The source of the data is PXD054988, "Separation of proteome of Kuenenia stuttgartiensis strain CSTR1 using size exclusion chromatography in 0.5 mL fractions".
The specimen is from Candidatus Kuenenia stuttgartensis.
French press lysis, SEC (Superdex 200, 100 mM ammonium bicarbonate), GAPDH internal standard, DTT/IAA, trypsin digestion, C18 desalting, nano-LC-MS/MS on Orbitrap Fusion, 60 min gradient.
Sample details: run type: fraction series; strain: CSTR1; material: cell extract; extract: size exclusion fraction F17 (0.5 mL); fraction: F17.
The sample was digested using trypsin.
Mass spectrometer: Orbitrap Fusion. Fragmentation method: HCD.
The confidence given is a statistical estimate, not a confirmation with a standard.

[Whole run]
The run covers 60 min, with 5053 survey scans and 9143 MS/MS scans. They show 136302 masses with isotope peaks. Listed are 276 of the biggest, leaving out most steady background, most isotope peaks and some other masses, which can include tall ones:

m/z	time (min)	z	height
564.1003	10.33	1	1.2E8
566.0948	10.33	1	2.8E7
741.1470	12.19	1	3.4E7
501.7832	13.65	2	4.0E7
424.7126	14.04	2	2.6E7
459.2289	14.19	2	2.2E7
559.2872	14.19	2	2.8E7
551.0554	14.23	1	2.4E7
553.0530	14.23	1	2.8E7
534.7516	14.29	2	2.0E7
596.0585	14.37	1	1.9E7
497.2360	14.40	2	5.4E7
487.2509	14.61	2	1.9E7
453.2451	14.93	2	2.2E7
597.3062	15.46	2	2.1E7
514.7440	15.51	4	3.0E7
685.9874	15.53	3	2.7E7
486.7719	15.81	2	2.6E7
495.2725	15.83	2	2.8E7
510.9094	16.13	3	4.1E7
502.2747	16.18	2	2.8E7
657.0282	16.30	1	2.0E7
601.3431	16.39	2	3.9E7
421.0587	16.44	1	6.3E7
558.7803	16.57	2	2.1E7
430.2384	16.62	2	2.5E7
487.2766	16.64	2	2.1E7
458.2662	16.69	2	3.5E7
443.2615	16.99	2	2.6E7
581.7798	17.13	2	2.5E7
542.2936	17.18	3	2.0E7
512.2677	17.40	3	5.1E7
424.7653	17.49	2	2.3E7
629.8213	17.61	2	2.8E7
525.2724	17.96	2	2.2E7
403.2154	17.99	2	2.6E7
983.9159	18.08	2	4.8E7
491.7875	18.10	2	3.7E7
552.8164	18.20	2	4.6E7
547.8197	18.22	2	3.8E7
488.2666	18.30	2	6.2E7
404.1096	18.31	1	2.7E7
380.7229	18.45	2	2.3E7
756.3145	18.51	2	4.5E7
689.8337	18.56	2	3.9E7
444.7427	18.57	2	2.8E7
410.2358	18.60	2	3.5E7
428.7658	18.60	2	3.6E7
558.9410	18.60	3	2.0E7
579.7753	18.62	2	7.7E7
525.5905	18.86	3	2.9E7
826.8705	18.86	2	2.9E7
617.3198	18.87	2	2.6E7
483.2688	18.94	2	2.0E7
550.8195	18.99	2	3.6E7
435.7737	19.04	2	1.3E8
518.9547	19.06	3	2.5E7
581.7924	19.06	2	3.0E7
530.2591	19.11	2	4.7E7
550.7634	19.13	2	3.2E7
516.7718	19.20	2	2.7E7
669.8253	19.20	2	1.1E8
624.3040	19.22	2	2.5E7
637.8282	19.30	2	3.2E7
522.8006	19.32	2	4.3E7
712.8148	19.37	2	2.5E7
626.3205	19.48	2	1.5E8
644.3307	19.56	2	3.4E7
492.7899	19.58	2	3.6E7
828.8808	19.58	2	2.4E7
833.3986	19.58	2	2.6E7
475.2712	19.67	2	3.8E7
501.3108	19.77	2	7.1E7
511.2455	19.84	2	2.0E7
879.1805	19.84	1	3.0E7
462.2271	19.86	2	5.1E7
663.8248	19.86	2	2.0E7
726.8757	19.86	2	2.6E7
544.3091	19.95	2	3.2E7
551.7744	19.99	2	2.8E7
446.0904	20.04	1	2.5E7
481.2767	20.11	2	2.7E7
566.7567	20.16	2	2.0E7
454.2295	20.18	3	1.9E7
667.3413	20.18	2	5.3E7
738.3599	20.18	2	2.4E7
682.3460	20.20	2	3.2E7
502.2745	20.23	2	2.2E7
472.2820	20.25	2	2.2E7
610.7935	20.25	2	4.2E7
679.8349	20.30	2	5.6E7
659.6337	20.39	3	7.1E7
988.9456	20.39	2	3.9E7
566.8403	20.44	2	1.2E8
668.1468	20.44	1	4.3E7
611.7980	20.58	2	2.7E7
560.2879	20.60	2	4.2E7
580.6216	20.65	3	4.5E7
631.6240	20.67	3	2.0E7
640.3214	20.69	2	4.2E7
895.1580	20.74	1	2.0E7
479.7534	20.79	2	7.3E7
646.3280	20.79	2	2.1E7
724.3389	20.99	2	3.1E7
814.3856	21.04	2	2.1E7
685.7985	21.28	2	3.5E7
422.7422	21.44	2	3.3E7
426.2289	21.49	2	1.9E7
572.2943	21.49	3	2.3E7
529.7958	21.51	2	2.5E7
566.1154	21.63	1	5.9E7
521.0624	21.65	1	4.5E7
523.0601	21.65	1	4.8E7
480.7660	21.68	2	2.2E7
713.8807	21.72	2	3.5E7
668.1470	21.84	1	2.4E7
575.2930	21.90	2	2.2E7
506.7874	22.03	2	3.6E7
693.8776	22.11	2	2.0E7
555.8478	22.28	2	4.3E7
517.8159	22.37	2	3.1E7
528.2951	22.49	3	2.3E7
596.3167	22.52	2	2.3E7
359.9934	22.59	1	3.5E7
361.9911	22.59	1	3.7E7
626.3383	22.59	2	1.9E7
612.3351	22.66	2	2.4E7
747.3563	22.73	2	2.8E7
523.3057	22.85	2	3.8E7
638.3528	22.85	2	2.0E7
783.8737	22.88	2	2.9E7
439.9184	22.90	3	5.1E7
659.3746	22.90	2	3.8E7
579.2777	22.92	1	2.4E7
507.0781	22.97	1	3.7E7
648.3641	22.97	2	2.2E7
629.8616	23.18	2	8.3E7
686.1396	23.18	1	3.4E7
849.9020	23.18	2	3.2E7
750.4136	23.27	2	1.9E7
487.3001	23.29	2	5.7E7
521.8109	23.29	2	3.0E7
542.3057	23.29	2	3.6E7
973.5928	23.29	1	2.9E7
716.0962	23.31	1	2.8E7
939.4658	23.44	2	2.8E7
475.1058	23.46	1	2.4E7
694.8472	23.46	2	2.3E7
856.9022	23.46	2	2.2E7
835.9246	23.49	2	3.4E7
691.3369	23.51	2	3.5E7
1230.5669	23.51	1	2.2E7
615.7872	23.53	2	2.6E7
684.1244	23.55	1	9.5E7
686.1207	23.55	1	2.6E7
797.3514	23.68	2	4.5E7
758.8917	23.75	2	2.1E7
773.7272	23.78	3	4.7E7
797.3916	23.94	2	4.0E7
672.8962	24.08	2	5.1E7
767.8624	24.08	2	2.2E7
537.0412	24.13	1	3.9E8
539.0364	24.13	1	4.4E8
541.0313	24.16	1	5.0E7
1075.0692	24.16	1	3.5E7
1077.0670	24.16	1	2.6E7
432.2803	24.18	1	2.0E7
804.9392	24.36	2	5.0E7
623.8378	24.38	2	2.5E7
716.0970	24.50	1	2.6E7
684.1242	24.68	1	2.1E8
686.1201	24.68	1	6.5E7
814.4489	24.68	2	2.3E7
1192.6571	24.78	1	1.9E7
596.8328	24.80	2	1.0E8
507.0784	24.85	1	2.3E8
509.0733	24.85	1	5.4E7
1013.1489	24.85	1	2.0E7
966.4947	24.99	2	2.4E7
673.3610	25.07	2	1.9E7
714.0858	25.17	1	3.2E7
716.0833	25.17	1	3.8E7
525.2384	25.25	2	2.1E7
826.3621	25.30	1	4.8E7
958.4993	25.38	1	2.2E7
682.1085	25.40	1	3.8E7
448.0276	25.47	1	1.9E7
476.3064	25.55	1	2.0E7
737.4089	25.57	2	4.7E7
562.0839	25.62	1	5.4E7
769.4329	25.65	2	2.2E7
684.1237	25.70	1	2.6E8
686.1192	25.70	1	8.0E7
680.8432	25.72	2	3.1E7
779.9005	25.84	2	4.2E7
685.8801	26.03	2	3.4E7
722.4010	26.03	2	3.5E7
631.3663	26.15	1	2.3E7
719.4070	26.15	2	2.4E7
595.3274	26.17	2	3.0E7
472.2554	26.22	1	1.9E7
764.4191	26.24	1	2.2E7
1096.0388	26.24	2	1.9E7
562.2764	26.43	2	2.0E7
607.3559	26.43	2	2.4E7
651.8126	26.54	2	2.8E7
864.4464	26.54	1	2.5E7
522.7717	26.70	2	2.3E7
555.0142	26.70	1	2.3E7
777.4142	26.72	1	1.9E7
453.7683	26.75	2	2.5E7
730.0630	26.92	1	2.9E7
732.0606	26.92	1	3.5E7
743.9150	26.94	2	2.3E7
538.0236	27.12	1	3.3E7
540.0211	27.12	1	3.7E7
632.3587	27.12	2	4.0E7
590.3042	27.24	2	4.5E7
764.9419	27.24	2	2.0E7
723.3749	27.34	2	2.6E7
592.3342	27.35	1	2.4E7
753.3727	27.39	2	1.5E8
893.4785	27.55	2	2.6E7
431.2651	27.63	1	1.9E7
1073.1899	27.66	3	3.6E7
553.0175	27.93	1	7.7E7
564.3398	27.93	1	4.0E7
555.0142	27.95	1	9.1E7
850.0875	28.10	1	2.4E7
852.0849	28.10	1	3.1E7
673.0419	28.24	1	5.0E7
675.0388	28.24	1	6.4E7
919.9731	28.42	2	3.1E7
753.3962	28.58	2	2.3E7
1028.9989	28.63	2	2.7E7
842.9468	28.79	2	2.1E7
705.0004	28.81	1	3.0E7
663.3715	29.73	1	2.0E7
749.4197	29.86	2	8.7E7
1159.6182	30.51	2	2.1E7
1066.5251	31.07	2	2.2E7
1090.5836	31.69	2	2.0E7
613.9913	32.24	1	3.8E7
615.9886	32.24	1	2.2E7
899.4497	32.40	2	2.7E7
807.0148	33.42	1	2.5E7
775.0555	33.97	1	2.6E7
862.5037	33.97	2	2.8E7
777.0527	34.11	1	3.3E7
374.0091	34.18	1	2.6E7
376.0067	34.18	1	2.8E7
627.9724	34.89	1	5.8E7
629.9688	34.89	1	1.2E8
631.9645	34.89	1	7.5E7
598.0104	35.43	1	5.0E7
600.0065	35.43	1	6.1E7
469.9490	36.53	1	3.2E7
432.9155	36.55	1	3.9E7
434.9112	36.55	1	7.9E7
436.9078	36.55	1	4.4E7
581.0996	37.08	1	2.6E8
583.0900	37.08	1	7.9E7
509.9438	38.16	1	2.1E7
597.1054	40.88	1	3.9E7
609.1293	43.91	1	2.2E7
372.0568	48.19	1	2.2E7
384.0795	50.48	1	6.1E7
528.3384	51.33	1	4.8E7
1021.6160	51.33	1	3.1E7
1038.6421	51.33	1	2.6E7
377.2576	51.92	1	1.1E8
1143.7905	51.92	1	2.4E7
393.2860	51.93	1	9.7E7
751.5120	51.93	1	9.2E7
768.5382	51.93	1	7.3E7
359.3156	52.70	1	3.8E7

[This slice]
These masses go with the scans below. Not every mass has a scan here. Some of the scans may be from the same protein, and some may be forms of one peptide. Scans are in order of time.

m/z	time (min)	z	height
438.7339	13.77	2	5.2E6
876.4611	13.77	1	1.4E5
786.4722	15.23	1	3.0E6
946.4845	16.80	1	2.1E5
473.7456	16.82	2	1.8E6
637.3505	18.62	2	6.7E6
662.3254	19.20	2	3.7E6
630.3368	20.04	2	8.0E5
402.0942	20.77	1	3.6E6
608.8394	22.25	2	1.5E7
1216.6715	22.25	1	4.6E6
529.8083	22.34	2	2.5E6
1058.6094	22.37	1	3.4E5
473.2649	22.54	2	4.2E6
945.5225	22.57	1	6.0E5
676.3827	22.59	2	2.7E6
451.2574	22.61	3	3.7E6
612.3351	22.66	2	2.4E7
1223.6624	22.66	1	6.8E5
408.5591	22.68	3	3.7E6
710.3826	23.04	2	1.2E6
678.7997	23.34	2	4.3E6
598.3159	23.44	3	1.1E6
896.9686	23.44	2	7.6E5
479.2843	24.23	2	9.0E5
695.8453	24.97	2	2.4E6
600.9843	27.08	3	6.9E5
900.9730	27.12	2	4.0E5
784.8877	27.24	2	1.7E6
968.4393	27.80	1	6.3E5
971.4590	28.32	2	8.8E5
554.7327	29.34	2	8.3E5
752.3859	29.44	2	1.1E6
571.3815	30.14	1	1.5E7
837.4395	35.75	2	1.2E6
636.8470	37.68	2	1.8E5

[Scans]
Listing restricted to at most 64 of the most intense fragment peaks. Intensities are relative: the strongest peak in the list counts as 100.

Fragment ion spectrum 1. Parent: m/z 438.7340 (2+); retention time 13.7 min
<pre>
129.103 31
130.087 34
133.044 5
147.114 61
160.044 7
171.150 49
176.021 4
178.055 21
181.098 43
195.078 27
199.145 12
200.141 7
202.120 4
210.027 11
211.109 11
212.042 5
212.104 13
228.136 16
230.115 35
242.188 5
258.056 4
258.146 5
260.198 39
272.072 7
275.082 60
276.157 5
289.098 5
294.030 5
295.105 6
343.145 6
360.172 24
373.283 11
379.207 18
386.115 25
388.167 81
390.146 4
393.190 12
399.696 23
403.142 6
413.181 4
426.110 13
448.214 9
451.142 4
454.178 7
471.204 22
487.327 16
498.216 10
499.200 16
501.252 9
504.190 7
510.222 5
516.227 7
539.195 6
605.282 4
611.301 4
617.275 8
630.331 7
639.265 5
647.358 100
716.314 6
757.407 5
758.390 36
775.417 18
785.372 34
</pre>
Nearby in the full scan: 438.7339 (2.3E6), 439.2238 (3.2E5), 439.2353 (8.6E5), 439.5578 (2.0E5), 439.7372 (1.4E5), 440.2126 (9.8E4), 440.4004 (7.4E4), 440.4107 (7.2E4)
Ion assignments: 147.114 y1 | 260.198 y2 | 373.283 y3 | 487.327 y4 | 647.358 y5 | 775.417 y6 | 230.115 b2 | 390.146 b3 | 504.190 b4 | 617.275 b5 | 129.103 y1-H2O | 130.087 y1-NH3 | 242.188 y2-H2O | 630.331 y5-NH3 | 758.390 y6-NH3 | 212.104 b2-H2O | 202.120 a2 | 388.167 int(C[Carbamidomethyl]NI) | 403.142 int(QC[Carbamidomethyl]N) | 501.252 int(C[Carbamidomethyl]NII) | 516.227 int(QC[Carbamidomethyl]NI) | 133.044 imm(C(cam))
Match: TQC[Carbamidomethyl]NIIK
Certainty: 99%
Also possible: n/a

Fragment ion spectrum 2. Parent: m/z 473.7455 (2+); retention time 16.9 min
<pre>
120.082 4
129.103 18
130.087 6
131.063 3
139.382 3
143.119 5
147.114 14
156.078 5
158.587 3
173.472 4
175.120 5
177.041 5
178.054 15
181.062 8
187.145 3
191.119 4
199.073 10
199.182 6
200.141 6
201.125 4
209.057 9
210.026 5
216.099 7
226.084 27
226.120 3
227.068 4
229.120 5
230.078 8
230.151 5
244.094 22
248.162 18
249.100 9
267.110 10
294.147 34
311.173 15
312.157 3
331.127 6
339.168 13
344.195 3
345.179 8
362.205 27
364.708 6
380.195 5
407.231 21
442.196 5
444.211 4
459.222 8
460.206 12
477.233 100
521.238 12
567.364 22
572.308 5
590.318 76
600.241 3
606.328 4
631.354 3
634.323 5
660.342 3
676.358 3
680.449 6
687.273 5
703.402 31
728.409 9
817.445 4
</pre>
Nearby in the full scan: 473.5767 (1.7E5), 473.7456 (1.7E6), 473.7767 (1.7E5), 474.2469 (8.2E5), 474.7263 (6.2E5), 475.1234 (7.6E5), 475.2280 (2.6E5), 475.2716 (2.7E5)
Ion assignments: 147.114 y1 | 248.162 y2 | 362.205 y3 | 477.233 y4 | 590.318 y5 | 703.402 y6 | 817.445 y7 | 244.094 b2 | 129.103 y1-H2O | 130.087 y1-NH3 | 230.151 y2-H2O | 344.195 y3-H2O | 345.179 y3-NH3 | 459.222 y4-H2O | 460.206 y4-NH3 | 572.308 y5-H2O | 226.084 b2-H2O | 227.068 b2-NH3 | 339.168 b3-H2O | 216.099 a2 | 201.125 int(LD-CO) | 229.120 int(LD) | 230.078 int(DN) | 331.127 int(DNT) | 444.211 int(LDNT)
Match: ENLLDNTK
Certainty: 99%
Also possible: n/a

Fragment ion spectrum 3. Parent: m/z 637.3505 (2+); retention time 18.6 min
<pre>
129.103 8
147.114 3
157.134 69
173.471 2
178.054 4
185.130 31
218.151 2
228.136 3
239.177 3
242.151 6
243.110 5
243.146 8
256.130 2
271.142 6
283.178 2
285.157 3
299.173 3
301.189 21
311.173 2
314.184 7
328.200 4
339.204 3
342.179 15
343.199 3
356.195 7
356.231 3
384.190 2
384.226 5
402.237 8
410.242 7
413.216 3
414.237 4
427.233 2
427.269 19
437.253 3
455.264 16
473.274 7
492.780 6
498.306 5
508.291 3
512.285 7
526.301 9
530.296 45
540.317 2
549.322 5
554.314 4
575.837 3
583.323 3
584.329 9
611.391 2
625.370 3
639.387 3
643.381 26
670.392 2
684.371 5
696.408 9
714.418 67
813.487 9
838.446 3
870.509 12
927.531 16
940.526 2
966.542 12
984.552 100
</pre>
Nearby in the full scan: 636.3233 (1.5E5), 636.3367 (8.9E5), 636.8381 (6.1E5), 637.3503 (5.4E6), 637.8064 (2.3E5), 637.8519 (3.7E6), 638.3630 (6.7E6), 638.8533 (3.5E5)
Ion assignments: 147.114 y1 | 218.151 y2 | 185.130 b2 | 242.151 b3 | 299.173 b4 | 356.195 b5 | 455.264 b6 | 526.301 b7 | 639.387 b8 | 696.408 b9 | 129.103 y1-H2O | 301.189 y3-H2O | 437.253 b6-H2O | 508.291 b7-H2O | 157.134 a2 | 328.200 a5 | 427.269 a6 | 498.306 a7 | 611.391 a8 | 228.136 int(LGG) | 271.142 int(GGGV) | 285.157 int(LGGG)
Match: ALGGGVAIGAM[Carbamidomethyl]TAK
Certainty: 25%
Also possible: n/a

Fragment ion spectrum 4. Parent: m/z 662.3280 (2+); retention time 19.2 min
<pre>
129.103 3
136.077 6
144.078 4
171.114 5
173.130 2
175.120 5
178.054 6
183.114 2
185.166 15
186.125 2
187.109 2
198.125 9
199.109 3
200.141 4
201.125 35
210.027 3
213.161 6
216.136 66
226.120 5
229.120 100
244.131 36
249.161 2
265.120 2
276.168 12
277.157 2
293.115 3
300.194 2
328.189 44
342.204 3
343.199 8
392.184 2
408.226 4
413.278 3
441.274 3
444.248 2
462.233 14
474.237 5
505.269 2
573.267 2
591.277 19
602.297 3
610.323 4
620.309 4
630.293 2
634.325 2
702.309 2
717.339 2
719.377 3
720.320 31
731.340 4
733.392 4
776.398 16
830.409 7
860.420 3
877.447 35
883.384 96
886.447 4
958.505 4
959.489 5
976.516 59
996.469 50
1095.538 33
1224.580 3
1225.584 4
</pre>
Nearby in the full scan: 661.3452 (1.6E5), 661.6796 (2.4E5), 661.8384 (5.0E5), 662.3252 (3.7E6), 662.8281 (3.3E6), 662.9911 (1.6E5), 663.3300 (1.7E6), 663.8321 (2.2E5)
Ion assignments: no assignments
Match: unknown

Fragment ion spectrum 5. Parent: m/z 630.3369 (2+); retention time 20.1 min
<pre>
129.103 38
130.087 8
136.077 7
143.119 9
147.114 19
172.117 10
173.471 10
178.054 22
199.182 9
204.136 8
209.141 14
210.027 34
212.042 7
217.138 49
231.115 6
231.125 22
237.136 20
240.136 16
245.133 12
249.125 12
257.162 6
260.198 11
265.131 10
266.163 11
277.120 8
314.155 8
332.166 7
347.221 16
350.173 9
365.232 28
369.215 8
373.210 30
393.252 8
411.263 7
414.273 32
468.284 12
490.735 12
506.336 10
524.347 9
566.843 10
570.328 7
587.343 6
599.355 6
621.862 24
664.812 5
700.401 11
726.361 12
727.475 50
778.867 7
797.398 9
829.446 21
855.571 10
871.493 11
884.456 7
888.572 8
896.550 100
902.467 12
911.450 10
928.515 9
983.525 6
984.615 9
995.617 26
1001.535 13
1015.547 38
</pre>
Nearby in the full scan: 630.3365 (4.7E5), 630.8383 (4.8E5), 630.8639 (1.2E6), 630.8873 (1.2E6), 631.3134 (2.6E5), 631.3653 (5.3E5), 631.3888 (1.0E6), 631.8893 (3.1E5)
Ion assignments: 147.114 y1 | 204.136 y2 | 414.273 y4 | 599.355 y6 | 700.401 y7 | 829.446 y8 | 928.515 y9 | 1015.547 y10 | 245.133 b2 | 332.166 b3 | 129.103 y1-H2O | 130.087 y1-NH3 | 314.155 b3-H2O | 217.138 a2
Match: MISVETGQPIGK
Certainty: 99%
Also possible: n/a
Looks chimeric with: KHVPVITLPEK, 2+, precursor 630.89. Ions: 266.163 b2 | 365.232 b3 | 373.210 y3 | 587.343 y5 | 888.572 b8 | 896.550 y8 | 995.617 y9

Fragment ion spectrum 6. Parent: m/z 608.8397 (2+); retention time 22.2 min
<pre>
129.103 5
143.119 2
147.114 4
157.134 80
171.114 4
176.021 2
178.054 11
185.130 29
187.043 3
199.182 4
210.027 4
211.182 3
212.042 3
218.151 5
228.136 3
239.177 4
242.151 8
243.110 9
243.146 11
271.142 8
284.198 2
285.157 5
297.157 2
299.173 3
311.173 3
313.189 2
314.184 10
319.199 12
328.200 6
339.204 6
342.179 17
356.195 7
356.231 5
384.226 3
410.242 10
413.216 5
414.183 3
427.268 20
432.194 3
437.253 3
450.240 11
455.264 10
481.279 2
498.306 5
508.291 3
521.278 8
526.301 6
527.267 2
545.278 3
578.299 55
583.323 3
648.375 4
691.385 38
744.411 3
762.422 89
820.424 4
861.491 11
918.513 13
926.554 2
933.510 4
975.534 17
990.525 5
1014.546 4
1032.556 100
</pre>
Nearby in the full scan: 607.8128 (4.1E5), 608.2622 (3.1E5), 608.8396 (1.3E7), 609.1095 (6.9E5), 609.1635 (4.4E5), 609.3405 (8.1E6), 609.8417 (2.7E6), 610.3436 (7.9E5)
Ion assignments: 147.114 y1 | 218.151 y2 | 319.199 y3 | 450.240 y4 | 521.278 y5 | 578.299 y6 | 691.385 y7 | 762.422 y8 | 861.491 y9 | 918.513 y10 | 975.534 y11 | 1032.556 y12 | 185.130 b2 | 242.151 b3 | 299.173 b4 | 356.195 b5 | 455.264 b6 | 526.301 b7 | 129.103 y1-H2O | 744.411 y8-H2O | 1014.546 y12-H2O | 437.253 b6-H2O | 508.291 b7-H2O | 157.134 a2 | 328.200 a5 | 427.268 a6 | 498.306 a7 | 228.136 int(LGG) | 271.142 int(GGGV) | 285.157 int(LGGG) | 313.189 int(AIGA)
Match: ALGGGVAIGAMTAK
Certainty: 99%
Also possible: n/a
Looks chimeric with: AVIIGDPFKEK, 2+, precursor 608.85. Ions: 171.114 b2 | 284.198 b3 | 648.375 y5 | 820.424 y7 | 933.510 y8

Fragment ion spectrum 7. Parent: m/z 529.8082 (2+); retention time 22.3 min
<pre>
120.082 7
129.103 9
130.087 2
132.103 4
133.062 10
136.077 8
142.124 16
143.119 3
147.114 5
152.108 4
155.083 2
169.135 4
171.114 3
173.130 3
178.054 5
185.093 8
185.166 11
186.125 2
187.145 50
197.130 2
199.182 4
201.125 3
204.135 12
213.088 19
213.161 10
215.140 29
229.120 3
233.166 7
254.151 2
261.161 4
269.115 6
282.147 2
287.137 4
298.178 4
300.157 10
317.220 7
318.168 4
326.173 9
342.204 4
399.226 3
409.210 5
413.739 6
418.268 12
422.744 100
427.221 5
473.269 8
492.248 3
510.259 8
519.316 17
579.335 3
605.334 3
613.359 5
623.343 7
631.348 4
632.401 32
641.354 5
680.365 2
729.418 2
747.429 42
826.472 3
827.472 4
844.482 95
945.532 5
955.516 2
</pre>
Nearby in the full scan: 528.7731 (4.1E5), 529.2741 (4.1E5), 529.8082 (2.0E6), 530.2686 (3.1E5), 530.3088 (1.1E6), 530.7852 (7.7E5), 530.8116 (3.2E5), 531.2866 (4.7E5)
Ion assignments: 147.114 y1 | 204.135 y2 | 317.220 y3 | 418.268 y4 | 519.316 y5 | 632.401 y6 | 427.221 b4 | 641.354 b6 | 129.103 y1-H2O | 130.087 y1-NH3 | 186.125 y2-H2O | 409.210 b4-H2O | 623.343 b6-H2O | 171.114 a2 | 300.157 a3 | 399.226 a4 | 613.359 a6
Match: TPEVITTIGK
Certainty: 98%
Also possible: n/a

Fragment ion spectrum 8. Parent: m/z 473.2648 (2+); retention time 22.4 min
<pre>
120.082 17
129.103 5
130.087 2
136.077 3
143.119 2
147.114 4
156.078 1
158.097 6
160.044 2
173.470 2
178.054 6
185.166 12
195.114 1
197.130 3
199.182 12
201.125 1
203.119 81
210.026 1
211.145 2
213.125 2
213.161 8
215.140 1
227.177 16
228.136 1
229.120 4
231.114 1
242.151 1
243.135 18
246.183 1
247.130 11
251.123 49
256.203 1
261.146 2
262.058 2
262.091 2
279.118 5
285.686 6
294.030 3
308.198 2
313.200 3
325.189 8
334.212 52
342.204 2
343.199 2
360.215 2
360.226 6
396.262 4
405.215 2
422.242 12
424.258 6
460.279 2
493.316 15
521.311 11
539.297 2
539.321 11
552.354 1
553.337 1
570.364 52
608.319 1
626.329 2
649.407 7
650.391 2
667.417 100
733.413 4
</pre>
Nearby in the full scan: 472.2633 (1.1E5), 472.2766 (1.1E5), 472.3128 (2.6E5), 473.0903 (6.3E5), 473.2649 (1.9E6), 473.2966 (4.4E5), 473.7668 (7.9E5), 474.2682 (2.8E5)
Ion assignments: 147.114 y1 | 246.183 y2 | 360.226 y3 | 570.364 y5 | 285.686 y5²⁺ | 667.417 y6 | 334.212 y6²⁺ | 279.118 b2 | 129.103 y1-H2O | 130.087 y1-NH3 | 343.199 y3-NH3 | 553.337 y5-NH3 | 650.391 y6-NH3 | 251.123 a2 | 195.114 int(PP) | 211.145 int(PL) | 228.136 int(LN) | 308.198 int(PPL) | 325.189 int(PLN) | 422.242 int(PPLN) | 424.258 int(PLNV) | 521.311 int(PPLNV) | 120.082 imm(F)
Match: FMPPLNVK
Certainty: 98%
Also possible: n/a

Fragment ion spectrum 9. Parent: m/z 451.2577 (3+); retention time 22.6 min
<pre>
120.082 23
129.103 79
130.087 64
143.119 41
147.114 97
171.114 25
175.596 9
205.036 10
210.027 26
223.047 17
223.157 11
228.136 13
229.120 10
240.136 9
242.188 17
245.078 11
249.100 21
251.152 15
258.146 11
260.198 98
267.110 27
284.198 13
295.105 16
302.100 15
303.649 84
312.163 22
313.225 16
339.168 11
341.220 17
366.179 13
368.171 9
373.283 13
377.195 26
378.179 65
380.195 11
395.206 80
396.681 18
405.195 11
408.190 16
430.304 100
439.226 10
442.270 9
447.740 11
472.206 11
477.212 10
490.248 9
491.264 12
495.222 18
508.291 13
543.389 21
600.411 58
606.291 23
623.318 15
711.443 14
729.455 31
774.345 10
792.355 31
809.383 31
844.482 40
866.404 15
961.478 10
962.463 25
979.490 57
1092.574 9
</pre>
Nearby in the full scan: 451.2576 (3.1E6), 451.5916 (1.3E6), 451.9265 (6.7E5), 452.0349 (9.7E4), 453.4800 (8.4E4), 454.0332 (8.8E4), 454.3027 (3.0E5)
Ion assignments: 147.114 y1 | 260.198 y2 | 373.283 y3 | 430.304 y4 | 543.389 y5 | 600.411 y6 | 729.455 y7 | 844.482 y8 | 258.146 b2 | 395.206 b3 | 508.291 b4 | 623.318 b5 | 312.163 b5²⁺ | 809.383 b7 | 405.195 b7²⁺ | 979.490 b9 | 490.248 b9²⁺ | 1092.574 b10 | 129.103 y1-H2O | 130.087 y1-NH3 | 242.188 y2-H2O | 711.443 y7-H2O | 240.136 b2-H2O | 377.195 b3-H2O | 378.179 b3-NH3 | 491.264 b4-NH3 | 606.291 b5-NH3 | 303.649 b5-NH3²⁺ | 368.171 b6-NH3²⁺ | 792.355 b7-NH3 | 396.681 b7-NH3²⁺ | 961.478 b9-H2O | 962.463 b9-NH3 | 143.119 int(GL-CO) | 171.114 int(GL) | 223.157 int(HI-CO) | 228.136 int(GLG) | 229.120 int(ID) | 245.078 int(DE) | 249.100 int(EH-H2O) | 251.152 int(HI) | 267.110 int(EH) | 284.198 int(LGI) | 302.100 int(DEG) | 341.220 int(GLGI) | 366.179 int(HID) | 380.195 int(EHI) | 495.222 int(EHID)
Match: KEHIDEGLGILK
Certainty: 99%
Also possible: n/a

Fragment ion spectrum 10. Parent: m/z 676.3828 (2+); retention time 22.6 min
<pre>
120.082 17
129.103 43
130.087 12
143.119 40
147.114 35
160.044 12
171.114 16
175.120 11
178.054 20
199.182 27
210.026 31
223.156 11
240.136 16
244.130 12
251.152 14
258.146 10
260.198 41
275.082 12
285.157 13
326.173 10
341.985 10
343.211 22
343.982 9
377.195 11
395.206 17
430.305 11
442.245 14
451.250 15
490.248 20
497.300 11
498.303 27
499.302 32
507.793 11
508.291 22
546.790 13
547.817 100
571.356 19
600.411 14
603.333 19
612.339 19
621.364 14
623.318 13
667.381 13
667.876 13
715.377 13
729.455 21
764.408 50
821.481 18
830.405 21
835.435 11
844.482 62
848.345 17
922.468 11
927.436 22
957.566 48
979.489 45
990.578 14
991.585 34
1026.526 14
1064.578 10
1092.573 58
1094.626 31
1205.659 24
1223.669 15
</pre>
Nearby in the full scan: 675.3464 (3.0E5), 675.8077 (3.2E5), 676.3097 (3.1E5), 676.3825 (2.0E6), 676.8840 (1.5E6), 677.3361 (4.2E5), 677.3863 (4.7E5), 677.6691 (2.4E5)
The same neutral mass as scan 9, at another charge and at about the same time. Recurring here: scan 9's b9²⁺, b10, y1, y2, y4, y6, y7 and y8.
Ion assignments: 147.114 y1 | 260.198 y2 | 430.305 y4 | 600.411 y6 | 729.455 y7 | 844.482 y8 | 957.566 y9 | 1094.626 y10 | 547.817 y10²⁺ | 1223.669 y11 | 612.339 y11²⁺ | 258.146 b2 | 395.206 b3 | 508.291 b4 | 623.318 b5 | 922.468 b8 | 979.489 b9 | 490.248 b9²⁺ | 1092.573 b10 | 546.790 b10²⁺ | 1205.659 b11 | 603.333 b11²⁺ | 129.103 y1-H2O | 130.087 y1-NH3 | 240.136 b2-H2O | 377.195 b3-H2O | 1064.578 a10 | 667.381 parent-H2O²⁺ | 667.876 parent-NH3²⁺ | 143.119 int(GL-CO) | 171.114 int(GL) | 223.156 int(HI-CO) | 251.152 int(HI)
Match: KEHIDEGLGILK
Certainty: 99%
Also possible: n/a

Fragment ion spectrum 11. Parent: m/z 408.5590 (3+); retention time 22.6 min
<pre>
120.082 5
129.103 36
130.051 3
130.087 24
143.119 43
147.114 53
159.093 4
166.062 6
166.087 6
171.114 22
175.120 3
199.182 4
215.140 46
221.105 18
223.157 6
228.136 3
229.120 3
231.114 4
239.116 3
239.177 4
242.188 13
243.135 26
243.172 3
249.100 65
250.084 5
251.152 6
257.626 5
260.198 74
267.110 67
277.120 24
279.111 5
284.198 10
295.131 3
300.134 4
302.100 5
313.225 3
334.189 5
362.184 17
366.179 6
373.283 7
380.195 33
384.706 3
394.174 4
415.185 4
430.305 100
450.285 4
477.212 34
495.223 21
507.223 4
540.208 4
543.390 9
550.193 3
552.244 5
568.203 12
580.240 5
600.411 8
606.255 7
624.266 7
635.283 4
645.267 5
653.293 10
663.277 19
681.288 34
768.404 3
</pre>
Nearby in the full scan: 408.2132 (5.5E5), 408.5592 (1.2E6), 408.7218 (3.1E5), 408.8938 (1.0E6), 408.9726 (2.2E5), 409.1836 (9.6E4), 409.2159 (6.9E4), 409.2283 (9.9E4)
Compared with scan 10, this peptide measures about 128.10 Da lighter. The peaks in common include that scan's y1, y2, y4 and y6. Moved by the same mass: scan 10's b3 to 267.110 (b2 here), b4 to 380.195 (b3 here), b5 to 495.223 (b4 here).
Ion assignments: 147.114 y1 | 260.198 y2 | 373.283 y3 | 430.305 y4 | 543.390 y5 | 600.411 y6 | 267.110 b2 | 380.195 b3 | 495.223 b4 | 624.266 b5 | 681.288 b6 | 129.103 y1-H2O | 130.087 y1-NH3 | 242.188 y2-H2O | 243.172 y2-NH3 | 249.100 b2-H2O | 362.184 b3-H2O | 477.212 b4-H2O | 606.255 b5-H2O | 663.277 b6-H2O | 239.116 a2 | 653.293 a6 | 143.119 int(GL-CO) | 171.114 int(GL) | 223.157 int(HI-CO) | 228.136 int(GLG) | 229.120 int(ID) | 251.152 int(HI) | 284.198 int(LGI) | 302.100 int(DEG) | 366.179 int(HID) | 415.185 int(IDEG)
Match: EHIDEGLGILK
Certainty: 99%
Also possible: n/a

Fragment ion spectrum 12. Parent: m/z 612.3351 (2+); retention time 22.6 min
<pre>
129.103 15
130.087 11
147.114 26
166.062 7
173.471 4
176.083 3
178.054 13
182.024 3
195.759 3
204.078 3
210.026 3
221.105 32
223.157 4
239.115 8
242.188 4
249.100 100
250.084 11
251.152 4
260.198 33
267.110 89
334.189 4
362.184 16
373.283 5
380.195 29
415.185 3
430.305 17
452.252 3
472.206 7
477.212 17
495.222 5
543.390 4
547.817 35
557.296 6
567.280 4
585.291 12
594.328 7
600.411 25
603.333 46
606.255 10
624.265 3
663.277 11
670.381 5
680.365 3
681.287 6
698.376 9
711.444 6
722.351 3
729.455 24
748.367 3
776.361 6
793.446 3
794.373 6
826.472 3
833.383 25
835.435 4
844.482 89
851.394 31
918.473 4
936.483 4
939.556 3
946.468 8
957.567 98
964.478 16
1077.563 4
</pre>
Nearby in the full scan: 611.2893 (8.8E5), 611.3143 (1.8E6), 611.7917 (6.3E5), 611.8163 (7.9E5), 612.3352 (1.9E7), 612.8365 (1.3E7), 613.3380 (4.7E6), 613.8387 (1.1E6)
Same neutral mass as scan 11, in a different charge state and at about the same time. Recurring here: that scan's b5, b6, y1, y2, y3, y4, y5 and y6.
Ion assignments: 147.114 y1 | 260.198 y2 | 373.283 y3 | 430.305 y4 | 543.390 y5 | 600.411 y6 | 729.455 y7 | 844.482 y8 | 957.567 y9 | 547.817 y10²⁺ | 267.110 b2 | 380.195 b3 | 495.222 b4 | 624.265 b5 | 681.287 b6 | 794.373 b7 | 851.394 b8 | 964.478 b9 | 1077.563 b10 | 129.103 y1-H2O | 130.087 y1-NH3 | 242.188 y2-H2O | 711.444 y7-H2O | 826.472 y8-H2O | 939.556 y9-H2O | 249.100 b2-H2O | 362.184 b3-H2O | 477.212 b4-H2O | 606.255 b5-H2O | 663.277 b6-H2O | 776.361 b7-H2O | 833.383 b8-H2O | 946.468 b9-H2O | 239.115 a2 | 936.483 a9 | 603.333 parent-H2O²⁺ | 223.157 int(HI-CO) | 251.152 int(HI) | 415.185 int(IDEG)
Match: EHIDEGLGILK
Certainty: 99%
Also possible: n/a

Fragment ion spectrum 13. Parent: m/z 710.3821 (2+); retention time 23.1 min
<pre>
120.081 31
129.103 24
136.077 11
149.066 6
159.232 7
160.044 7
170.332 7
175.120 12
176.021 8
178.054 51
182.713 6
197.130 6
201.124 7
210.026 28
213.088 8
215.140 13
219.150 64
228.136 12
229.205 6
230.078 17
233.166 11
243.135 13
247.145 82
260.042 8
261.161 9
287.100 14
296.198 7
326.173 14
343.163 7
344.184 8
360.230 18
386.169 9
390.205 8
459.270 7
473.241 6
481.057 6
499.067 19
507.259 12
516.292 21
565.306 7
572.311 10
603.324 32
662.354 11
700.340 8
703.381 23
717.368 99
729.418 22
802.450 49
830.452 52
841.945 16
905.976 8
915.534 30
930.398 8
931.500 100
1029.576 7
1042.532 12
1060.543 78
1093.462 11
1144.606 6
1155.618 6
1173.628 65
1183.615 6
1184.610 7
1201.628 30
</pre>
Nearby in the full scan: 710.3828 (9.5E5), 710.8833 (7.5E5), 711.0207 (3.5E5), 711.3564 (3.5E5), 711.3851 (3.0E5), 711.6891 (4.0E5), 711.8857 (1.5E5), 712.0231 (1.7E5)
Ion assignments: 175.120 y1 | 459.270 y4 | 516.292 y5 | 603.324 y6 | 717.368 y7 | 830.452 y8 | 931.500 y9 | 1060.543 y10 | 1173.628 y11 | 247.145 b2 | 360.230 b3 | 700.340 y7-NH3 | 1042.532 y10-H2O | 1155.618 y11-H2O | 572.311 b5-H2O | 219.150 a2 | 197.130 int(TI-H2O) | 215.140 int(TI) | 228.136 int(IN) | 233.166 int(FL-CO) | 243.135 int(LE) | 261.161 int(FL) | 326.173 int(LET-H2O) | 344.184 int(LET) | 390.205 int(FLE) | 120.081 imm(F)
Match: VFLETINSGGQVR
Certainty: 99%
Also possible: n/a

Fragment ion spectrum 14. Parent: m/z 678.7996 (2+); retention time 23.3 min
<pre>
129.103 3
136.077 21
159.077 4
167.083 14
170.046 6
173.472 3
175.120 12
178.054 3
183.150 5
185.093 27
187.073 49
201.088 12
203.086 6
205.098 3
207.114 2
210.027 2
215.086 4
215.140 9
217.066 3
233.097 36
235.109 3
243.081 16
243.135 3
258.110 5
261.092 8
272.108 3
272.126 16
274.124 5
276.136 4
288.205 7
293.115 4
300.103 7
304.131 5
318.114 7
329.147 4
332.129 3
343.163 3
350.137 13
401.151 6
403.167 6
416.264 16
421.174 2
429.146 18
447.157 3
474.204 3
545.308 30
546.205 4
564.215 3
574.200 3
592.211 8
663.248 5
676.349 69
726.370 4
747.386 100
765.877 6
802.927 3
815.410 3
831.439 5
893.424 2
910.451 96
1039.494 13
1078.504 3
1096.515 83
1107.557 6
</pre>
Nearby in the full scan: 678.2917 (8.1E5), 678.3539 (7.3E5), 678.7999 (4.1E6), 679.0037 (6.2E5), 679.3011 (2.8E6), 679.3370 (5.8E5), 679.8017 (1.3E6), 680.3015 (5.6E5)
Ion assignments: 175.120 y1 | 288.205 y2 | 416.264 y3 | 545.308 y4 | 676.349 y5 | 747.386 y6 | 910.451 y7 | 1039.494 y8 | 1096.515 y9 | 261.092 b2 | 318.114 b3 | 447.157 b4 | 893.424 y7-NH3 | 1078.504 y9-H2O | 243.081 b2-H2O | 300.103 b3-H2O | 429.146 b4-H2O | 592.211 b5-H2O | 663.248 b6-H2O | 233.097 a2 | 159.077 int(GE-CO) | 187.073 int(GE) | 203.086 int(AM) | 207.114 int(YA-CO) | 235.109 int(YA) | 258.110 int(EQ) | 293.115 int(EY) | 332.129 int(AME) | 350.137 int(GEY) | 421.174 int(GEYA) | 136.077 imm(Y)
Match: EMGEYAMEQLR
Certainty: 99%
Also possible: n/a

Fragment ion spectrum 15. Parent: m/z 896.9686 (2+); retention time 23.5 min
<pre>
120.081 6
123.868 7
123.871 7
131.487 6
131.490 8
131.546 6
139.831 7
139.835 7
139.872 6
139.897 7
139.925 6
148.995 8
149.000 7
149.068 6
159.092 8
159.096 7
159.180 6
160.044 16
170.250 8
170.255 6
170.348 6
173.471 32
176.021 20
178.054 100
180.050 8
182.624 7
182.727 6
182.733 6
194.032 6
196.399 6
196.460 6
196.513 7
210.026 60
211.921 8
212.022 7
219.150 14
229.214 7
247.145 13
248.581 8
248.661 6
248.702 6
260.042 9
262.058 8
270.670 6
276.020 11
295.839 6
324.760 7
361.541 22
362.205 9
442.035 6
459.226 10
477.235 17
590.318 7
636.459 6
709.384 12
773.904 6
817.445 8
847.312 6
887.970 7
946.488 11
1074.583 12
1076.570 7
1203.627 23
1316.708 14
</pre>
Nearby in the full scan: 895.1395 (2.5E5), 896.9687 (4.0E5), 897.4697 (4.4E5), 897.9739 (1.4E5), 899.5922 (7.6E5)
Ion assignments: 362.205 y3 | 817.445 y7 | 946.488 y8 | 1074.583 y9 | 709.384 y12²⁺ | 773.904 y13²⁺ | 247.145 b2 | 477.235 b4 | 590.318 b5 | 1203.627 b10 | 1316.708 b11 | 459.226 b4-H2O | 219.150 a2 | 887.970 parent-H2O²⁺ | 120.081 imm(F)
Match: VFETIEKENLLDNTK
Certainty: 99%
Also possible: n/a

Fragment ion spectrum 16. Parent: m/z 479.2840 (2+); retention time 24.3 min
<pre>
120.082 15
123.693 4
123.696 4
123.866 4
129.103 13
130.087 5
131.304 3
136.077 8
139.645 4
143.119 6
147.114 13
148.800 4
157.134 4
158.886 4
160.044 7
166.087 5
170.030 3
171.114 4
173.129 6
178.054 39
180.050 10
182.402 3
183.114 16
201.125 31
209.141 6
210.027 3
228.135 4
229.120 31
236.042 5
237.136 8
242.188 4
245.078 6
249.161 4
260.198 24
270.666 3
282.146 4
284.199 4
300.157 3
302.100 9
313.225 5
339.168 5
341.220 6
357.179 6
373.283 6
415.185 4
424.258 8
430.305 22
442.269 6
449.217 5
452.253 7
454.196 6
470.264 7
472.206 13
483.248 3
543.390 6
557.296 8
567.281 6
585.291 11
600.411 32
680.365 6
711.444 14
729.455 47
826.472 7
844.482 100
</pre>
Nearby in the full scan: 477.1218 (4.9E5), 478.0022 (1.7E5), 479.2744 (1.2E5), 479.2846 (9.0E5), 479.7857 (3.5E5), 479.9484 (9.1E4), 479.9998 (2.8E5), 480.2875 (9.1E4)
Relative to scan 11, this peptide measures about 266.10 Da lighter. Recurring here: scan 11's y1, y2, y3, y4, y5 and y6. Moved by the same mass: scan 11's b4 to 229.120 (b2 here), b6 to 415.185 (b4 here).
Ion assignments: 147.114 y1 | 260.198 y2 | 373.283 y3 | 430.305 y4 | 543.390 y5 | 600.411 y6 | 729.455 y7 | 844.482 y8 | 229.120 b2 | 415.185 b4 | 585.291 b6 | 129.103 y1-H2O | 130.087 y1-NH3 | 242.188 y2-H2O | 711.444 y7-H2O | 826.472 y8-H2O | 567.281 b6-H2O | 680.365 b7-H2O | 201.125 a2 | 557.296 a6 | 143.119 int(GL-CO) | 171.114 int(GL) | 228.135 int(GLG) | 245.078 int(DE) | 282.146 int(EGL-H2O) | 284.199 int(LGI) | 300.157 int(EGL) | 302.100 int(DEG) | 341.220 int(GLGI) | 357.179 int(EGLG)
Match: IDEGLGILK
Certainty: 99%
Also possible: n/a

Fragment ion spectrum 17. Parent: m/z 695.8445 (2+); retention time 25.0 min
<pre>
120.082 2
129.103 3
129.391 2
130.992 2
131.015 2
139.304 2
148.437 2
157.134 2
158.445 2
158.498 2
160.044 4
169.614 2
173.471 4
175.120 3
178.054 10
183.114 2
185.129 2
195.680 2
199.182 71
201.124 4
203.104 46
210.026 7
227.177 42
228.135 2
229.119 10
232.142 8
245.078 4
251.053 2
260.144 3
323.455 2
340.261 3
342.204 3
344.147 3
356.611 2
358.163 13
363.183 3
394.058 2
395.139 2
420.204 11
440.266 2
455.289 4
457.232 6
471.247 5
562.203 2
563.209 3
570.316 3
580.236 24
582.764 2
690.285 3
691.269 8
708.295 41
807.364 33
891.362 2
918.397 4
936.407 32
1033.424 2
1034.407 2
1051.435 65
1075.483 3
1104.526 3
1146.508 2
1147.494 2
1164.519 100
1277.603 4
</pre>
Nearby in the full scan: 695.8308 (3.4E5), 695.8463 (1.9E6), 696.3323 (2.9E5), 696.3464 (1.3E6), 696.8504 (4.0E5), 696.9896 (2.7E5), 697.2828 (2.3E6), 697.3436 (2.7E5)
Ion assignments: 175.120 y1 | 232.142 y2 | 363.183 y3 | 420.204 y4 | 580.236 y5 | 708.295 y6 | 807.364 y7 | 936.407 y8 | 1051.435 y9 | 1164.519 y10 | 582.764 y10²⁺ | 1277.603 y11 | 227.177 b2 | 340.261 b3 | 455.289 b4 | 563.209 y5-NH3 | 691.269 y6-NH3 | 918.397 y8-H2O | 1033.424 y9-H2O | 1034.407 y9-NH3 | 1146.508 y10-H2O | 1147.494 y10-NH3 | 199.182 a2 | 201.124 int(LD-CO) | 228.135 int(VQ) | 229.119 int(LD) | 245.078 int(DE) | 342.204 int(ILD) | 344.147 int(DEV) | 358.163 int(LDE) | 457.232 int(LDEV) | 471.247 int(ILDE)
Match: LILDEVQC[Carbamidomethyl]GMGR
Certainty: 99%
Also possible: n/a

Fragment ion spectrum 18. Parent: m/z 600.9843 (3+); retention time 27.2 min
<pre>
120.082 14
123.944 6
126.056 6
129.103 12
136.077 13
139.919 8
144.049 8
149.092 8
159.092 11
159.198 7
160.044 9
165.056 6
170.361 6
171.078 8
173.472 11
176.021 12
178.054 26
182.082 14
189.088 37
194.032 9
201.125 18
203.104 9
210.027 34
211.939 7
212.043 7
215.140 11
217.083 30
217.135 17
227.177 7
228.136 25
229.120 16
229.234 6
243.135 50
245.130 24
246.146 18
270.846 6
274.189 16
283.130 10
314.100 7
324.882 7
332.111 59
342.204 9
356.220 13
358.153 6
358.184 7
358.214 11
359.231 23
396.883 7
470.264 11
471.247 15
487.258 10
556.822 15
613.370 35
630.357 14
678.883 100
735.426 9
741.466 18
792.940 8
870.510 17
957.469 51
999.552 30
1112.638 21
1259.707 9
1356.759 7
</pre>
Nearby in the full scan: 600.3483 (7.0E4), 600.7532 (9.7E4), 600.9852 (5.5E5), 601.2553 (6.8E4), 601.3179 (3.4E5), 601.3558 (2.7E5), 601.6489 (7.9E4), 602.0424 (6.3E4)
Ion assignments: 274.189 y2 | 613.370 y5 | 741.466 y6 | 870.510 y7 | 999.552 y8 | 1112.638 y9 | 556.822 y9²⁺ | 1259.707 y10 | 630.357 y10²⁺ | 1356.759 y11 | 678.883 y11²⁺ | 735.426 y12²⁺ | 792.940 y13²⁺ | 217.083 b2 | 332.111 b3 | 314.100 b3-H2O | 189.088 a2 | 201.125 int(DI-CO) | 215.140 int(LE-CO) | 217.135 int(PF-CO) | 229.120 int(DI) | 243.135 int(LE) | 245.130 int(PF) | 342.204 int(LEV) | 358.214 int(IPF) | 487.258 int(PFLE) | 120.082 imm(F)
Match: SEDIPFLEEKPLEVR
Certainty: 99%
Also possible: n/a

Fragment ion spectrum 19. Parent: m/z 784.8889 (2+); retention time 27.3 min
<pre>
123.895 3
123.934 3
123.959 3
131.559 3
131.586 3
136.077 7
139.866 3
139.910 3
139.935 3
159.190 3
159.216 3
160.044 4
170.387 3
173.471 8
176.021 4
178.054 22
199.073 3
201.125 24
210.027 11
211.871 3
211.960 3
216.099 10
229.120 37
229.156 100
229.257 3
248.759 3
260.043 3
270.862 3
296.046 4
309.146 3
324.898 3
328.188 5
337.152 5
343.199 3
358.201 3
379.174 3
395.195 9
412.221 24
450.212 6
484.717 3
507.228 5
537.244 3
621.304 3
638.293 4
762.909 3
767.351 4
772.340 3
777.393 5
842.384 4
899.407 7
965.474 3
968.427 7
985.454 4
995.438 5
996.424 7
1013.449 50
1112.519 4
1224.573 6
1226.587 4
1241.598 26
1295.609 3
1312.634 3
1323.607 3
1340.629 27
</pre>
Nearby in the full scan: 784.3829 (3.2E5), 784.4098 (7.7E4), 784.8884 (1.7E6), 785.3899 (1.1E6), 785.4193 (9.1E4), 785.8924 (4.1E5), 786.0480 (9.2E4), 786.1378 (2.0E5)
Ion assignments: 229.156 y2 | 343.199 y3 | 1241.598 y13 | 621.304 y13²⁺ | 229.120 b2 | 328.188 b3 | 777.393 b8 | 965.474 b10 | 1226.587 b13 | 1340.629 b14 | 1224.573 y13-NH3 | 1323.607 b14-NH3 | 201.125 a2 | 1312.634 a14 | 379.174 int(PGSH) | 450.212 int(PGSHA) | 537.244 int(PGSHAS)
Match: DLVPGSHASTFGGNPL
Certainty: 90%
Also possible: n/a

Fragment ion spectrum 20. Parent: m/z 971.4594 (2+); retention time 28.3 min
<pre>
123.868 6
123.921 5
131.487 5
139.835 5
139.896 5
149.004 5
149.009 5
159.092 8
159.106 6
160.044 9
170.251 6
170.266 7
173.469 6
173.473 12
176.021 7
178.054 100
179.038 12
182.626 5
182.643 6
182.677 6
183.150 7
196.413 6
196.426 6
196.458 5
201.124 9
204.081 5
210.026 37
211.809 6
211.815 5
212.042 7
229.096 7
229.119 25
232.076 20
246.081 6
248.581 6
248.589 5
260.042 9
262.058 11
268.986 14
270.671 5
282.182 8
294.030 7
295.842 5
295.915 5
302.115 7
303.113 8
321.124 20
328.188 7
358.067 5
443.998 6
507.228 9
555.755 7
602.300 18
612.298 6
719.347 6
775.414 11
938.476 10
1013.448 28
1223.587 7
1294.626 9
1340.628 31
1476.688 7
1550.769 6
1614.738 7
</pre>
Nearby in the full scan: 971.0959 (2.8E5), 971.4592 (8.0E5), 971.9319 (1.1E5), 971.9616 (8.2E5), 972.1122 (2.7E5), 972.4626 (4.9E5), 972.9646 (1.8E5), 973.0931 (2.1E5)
Relative to scan 19, this peptide measures about 373.14 Da heavier. The peaks in common include that scan's b2, b3 and b14. Moved by the same mass: that scan's y2 to 602.300 (y6 here), y13 to 1614.738 (y17 here).
Ion assignments: 321.124 y3 | 602.300 y6 | 1614.738 y17 | 229.119 b2 | 328.188 b3 | 1340.628 b14 | 719.347 b15²⁺ | 1550.769 b16 | 303.113 y3-H2O | 201.124 a2
Match: DLVPGSHASTFGGNPLAC[Carbamidomethyl]AA
Certainty: 85%
Also possible: n/a

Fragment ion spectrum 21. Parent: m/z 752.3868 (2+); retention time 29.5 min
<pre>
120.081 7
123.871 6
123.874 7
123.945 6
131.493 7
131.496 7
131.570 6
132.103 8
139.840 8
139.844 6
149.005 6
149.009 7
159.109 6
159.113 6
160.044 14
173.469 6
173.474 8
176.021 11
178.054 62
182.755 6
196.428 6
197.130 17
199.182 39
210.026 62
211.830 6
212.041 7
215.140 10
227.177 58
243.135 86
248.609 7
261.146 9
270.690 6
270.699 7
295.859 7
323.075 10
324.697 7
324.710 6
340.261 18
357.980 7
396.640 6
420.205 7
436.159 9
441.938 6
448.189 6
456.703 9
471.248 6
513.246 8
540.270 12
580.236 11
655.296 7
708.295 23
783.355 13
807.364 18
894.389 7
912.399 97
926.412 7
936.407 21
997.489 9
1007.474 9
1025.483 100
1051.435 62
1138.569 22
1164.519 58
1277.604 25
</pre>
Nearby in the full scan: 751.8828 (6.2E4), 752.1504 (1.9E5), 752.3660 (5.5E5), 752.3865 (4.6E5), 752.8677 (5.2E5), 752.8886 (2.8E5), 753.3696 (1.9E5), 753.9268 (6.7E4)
Relative to scan 17, the neutral mass is about 113.08 Da heavier. The peaks in common include that scan's y4, y5, y6, y7, y8, y9, y10 and y11.
Ion assignments: 420.205 y4 | 580.236 y5 | 708.295 y6 | 807.364 y7 | 936.407 y8 | 1051.435 y9 | 1164.519 y10 | 1277.604 y11 | 227.177 b2 | 340.261 b3 | 199.182 a2 | 471.248 int(ILDE)
Match: LLILDEVQC[Carbamidomethyl]GMGR
Certainty: 99%
Also possible: n/a

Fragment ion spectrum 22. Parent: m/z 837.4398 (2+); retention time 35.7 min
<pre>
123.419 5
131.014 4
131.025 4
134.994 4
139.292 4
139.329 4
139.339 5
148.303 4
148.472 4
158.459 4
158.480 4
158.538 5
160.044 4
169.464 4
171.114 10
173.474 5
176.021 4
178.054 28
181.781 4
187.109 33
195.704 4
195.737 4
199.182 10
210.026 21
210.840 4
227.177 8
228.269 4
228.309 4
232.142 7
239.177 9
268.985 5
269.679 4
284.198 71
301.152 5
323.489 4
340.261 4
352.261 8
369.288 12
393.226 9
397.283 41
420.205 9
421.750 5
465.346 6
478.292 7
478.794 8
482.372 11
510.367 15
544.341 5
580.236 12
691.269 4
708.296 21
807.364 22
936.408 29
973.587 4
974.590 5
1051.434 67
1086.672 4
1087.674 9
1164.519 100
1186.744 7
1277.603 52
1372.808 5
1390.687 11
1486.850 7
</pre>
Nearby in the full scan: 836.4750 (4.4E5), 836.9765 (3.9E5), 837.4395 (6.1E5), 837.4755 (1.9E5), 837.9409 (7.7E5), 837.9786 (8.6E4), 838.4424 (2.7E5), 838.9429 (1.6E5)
Against scan 21, the neutral mass is about 170.11 Da heavier. Recurring here: that scan's y4, y5, y6, y7, y8, y9, y10 and y11. Moved by the same mass: that scan's b2 to 397.283 (b4 here), b3 to 510.367 (b5 here).
Ion assignments: 232.142 y2 | 420.205 y4 | 580.236 y5 | 708.296 y6 | 807.364 y7 | 936.408 y8 | 1051.434 y9 | 1164.519 y10 | 1277.603 y11 | 1390.687 y12 | 171.114 b2 | 284.198 b3 | 397.283 b4 | 510.367 b5 | 691.269 y6-NH3 | 369.288 a4 | 482.372 a5 | 199.182 int(LL-CO) | 227.177 int(LL) | 340.261 int(LLL)
Match: GLLLILDEVQC[Carbamidomethyl]GMGR
Certainty: 99%
Also possible: n/a

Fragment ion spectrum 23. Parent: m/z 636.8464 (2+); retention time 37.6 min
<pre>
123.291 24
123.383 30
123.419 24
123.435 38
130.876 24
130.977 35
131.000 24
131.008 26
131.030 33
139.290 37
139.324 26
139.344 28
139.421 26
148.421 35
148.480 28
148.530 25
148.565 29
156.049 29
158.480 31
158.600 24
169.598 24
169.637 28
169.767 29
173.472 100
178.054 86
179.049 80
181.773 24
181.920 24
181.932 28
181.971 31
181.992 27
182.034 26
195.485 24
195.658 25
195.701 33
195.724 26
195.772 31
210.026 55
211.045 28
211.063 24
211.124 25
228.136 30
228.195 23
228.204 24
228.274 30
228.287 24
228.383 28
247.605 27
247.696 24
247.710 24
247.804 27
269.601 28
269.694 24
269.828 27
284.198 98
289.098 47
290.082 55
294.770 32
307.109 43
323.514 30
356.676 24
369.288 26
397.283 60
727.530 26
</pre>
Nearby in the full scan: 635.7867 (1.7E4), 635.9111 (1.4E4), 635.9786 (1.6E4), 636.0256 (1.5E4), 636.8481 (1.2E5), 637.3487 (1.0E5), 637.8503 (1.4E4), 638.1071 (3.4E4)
Against scan 22, the neutral mass is about 401.19 Da lighter. Recurring here: scan 22's b3 and b4. Shifted by that mass: scan 22's y5 to 179.049 (y1 here), y6 to 307.109 (y2 here).
Ion assignments: 179.049 y1 | 307.109 y2 | 284.198 b3 | 397.283 b4 | 289.098 y2-H2O | 290.082 y2-NH3 | 369.288 a4
Match: GLLLILDEVQC[Carbamidomethyl]
Certainty: 70%
Also possible: n/a

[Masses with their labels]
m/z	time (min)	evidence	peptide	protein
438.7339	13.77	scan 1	TQC[Carbamidomethyl]NIIK	argD
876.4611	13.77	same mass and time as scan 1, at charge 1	TQC[Carbamidomethyl]NIIK	argD
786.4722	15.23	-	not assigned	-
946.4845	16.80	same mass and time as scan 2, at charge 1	ENLLDNTK	argD
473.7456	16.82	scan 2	ENLLDNTK	argD
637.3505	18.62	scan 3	ALGGGVAIGAM[Carbamidomethyl]TAK (only a guess)	argD, if the peptide is right
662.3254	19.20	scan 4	not assigned	-
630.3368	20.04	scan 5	MISVETGQPIGK	clp
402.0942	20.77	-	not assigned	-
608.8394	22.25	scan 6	ALGGGVAIGAMTAK	argD
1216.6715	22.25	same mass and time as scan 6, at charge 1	ALGGGVAIGAMTAK	argD
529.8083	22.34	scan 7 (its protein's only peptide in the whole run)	TPEVITTIGK	fliQ (rests on one peptide)
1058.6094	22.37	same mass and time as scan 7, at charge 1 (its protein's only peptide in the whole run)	TPEVITTIGK	fliQ (rests on one peptide)
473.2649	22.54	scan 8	FMPPLNVK	argD
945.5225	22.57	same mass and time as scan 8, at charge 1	FMPPLNVK	argD
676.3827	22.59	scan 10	KEHIDEGLGILK	argD
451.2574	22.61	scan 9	KEHIDEGLGILK	argD
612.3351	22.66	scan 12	EHIDEGLGILK	argD
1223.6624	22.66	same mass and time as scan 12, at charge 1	EHIDEGLGILK	argD
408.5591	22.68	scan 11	EHIDEGLGILK	argD
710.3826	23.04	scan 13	VFLETINSGGQVR	aspS
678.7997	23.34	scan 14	EMGEYAMEQLR	argD
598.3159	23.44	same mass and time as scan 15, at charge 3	VFETIEKENLLDNTK	argD
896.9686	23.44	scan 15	VFETIEKENLLDNTK	argD
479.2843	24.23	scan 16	IDEGLGILK	argD
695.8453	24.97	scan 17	LILDEVQC[Carbamidomethyl]GMGR	argD
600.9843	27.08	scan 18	SEDIPFLEEKPLEVR	aspS
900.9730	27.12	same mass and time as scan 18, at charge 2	SEDIPFLEEKPLEVR	aspS
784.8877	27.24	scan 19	DLVPGSHASTFGGNPL	argD
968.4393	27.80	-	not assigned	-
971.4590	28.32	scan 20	DLVPGSHASTFGGNPLAC[Carbamidomethyl]AA	argD
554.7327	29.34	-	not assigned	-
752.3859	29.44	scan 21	LLILDEVQC[Carbamidomethyl]GMGR	argD
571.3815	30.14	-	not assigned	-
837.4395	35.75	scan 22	GLLLILDEVQC[Carbamidomethyl]GMGR	argD
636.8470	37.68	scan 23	GLLLILDEVQC[Carbamidomethyl] (uncertain)	argD, if the peptide is right

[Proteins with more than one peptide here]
- Scans 1, 2, 6, 8, 9, 10, 11, 12, 14, 15, 16, 17, 19, 20, 21 and 22: 14 peptides of Acetylornithine aminotransferase (argD, Q1PX83, Kuenenia stuttgartiensis). These scans cover residues 214-228, 250-263, 269-288, 292-317, 321-327 and 368-387 of its 393 residues. Scans 3 and 23 may belong here too.
- Scans 13 and 18: 2 peptides of Aspartate--tRNA(Asp/Asn) ligase (aspS, Q1PXT3, Kuenenia stuttgartiensis). These scans cover residues 314-326 and 459-473 of its 587 residues.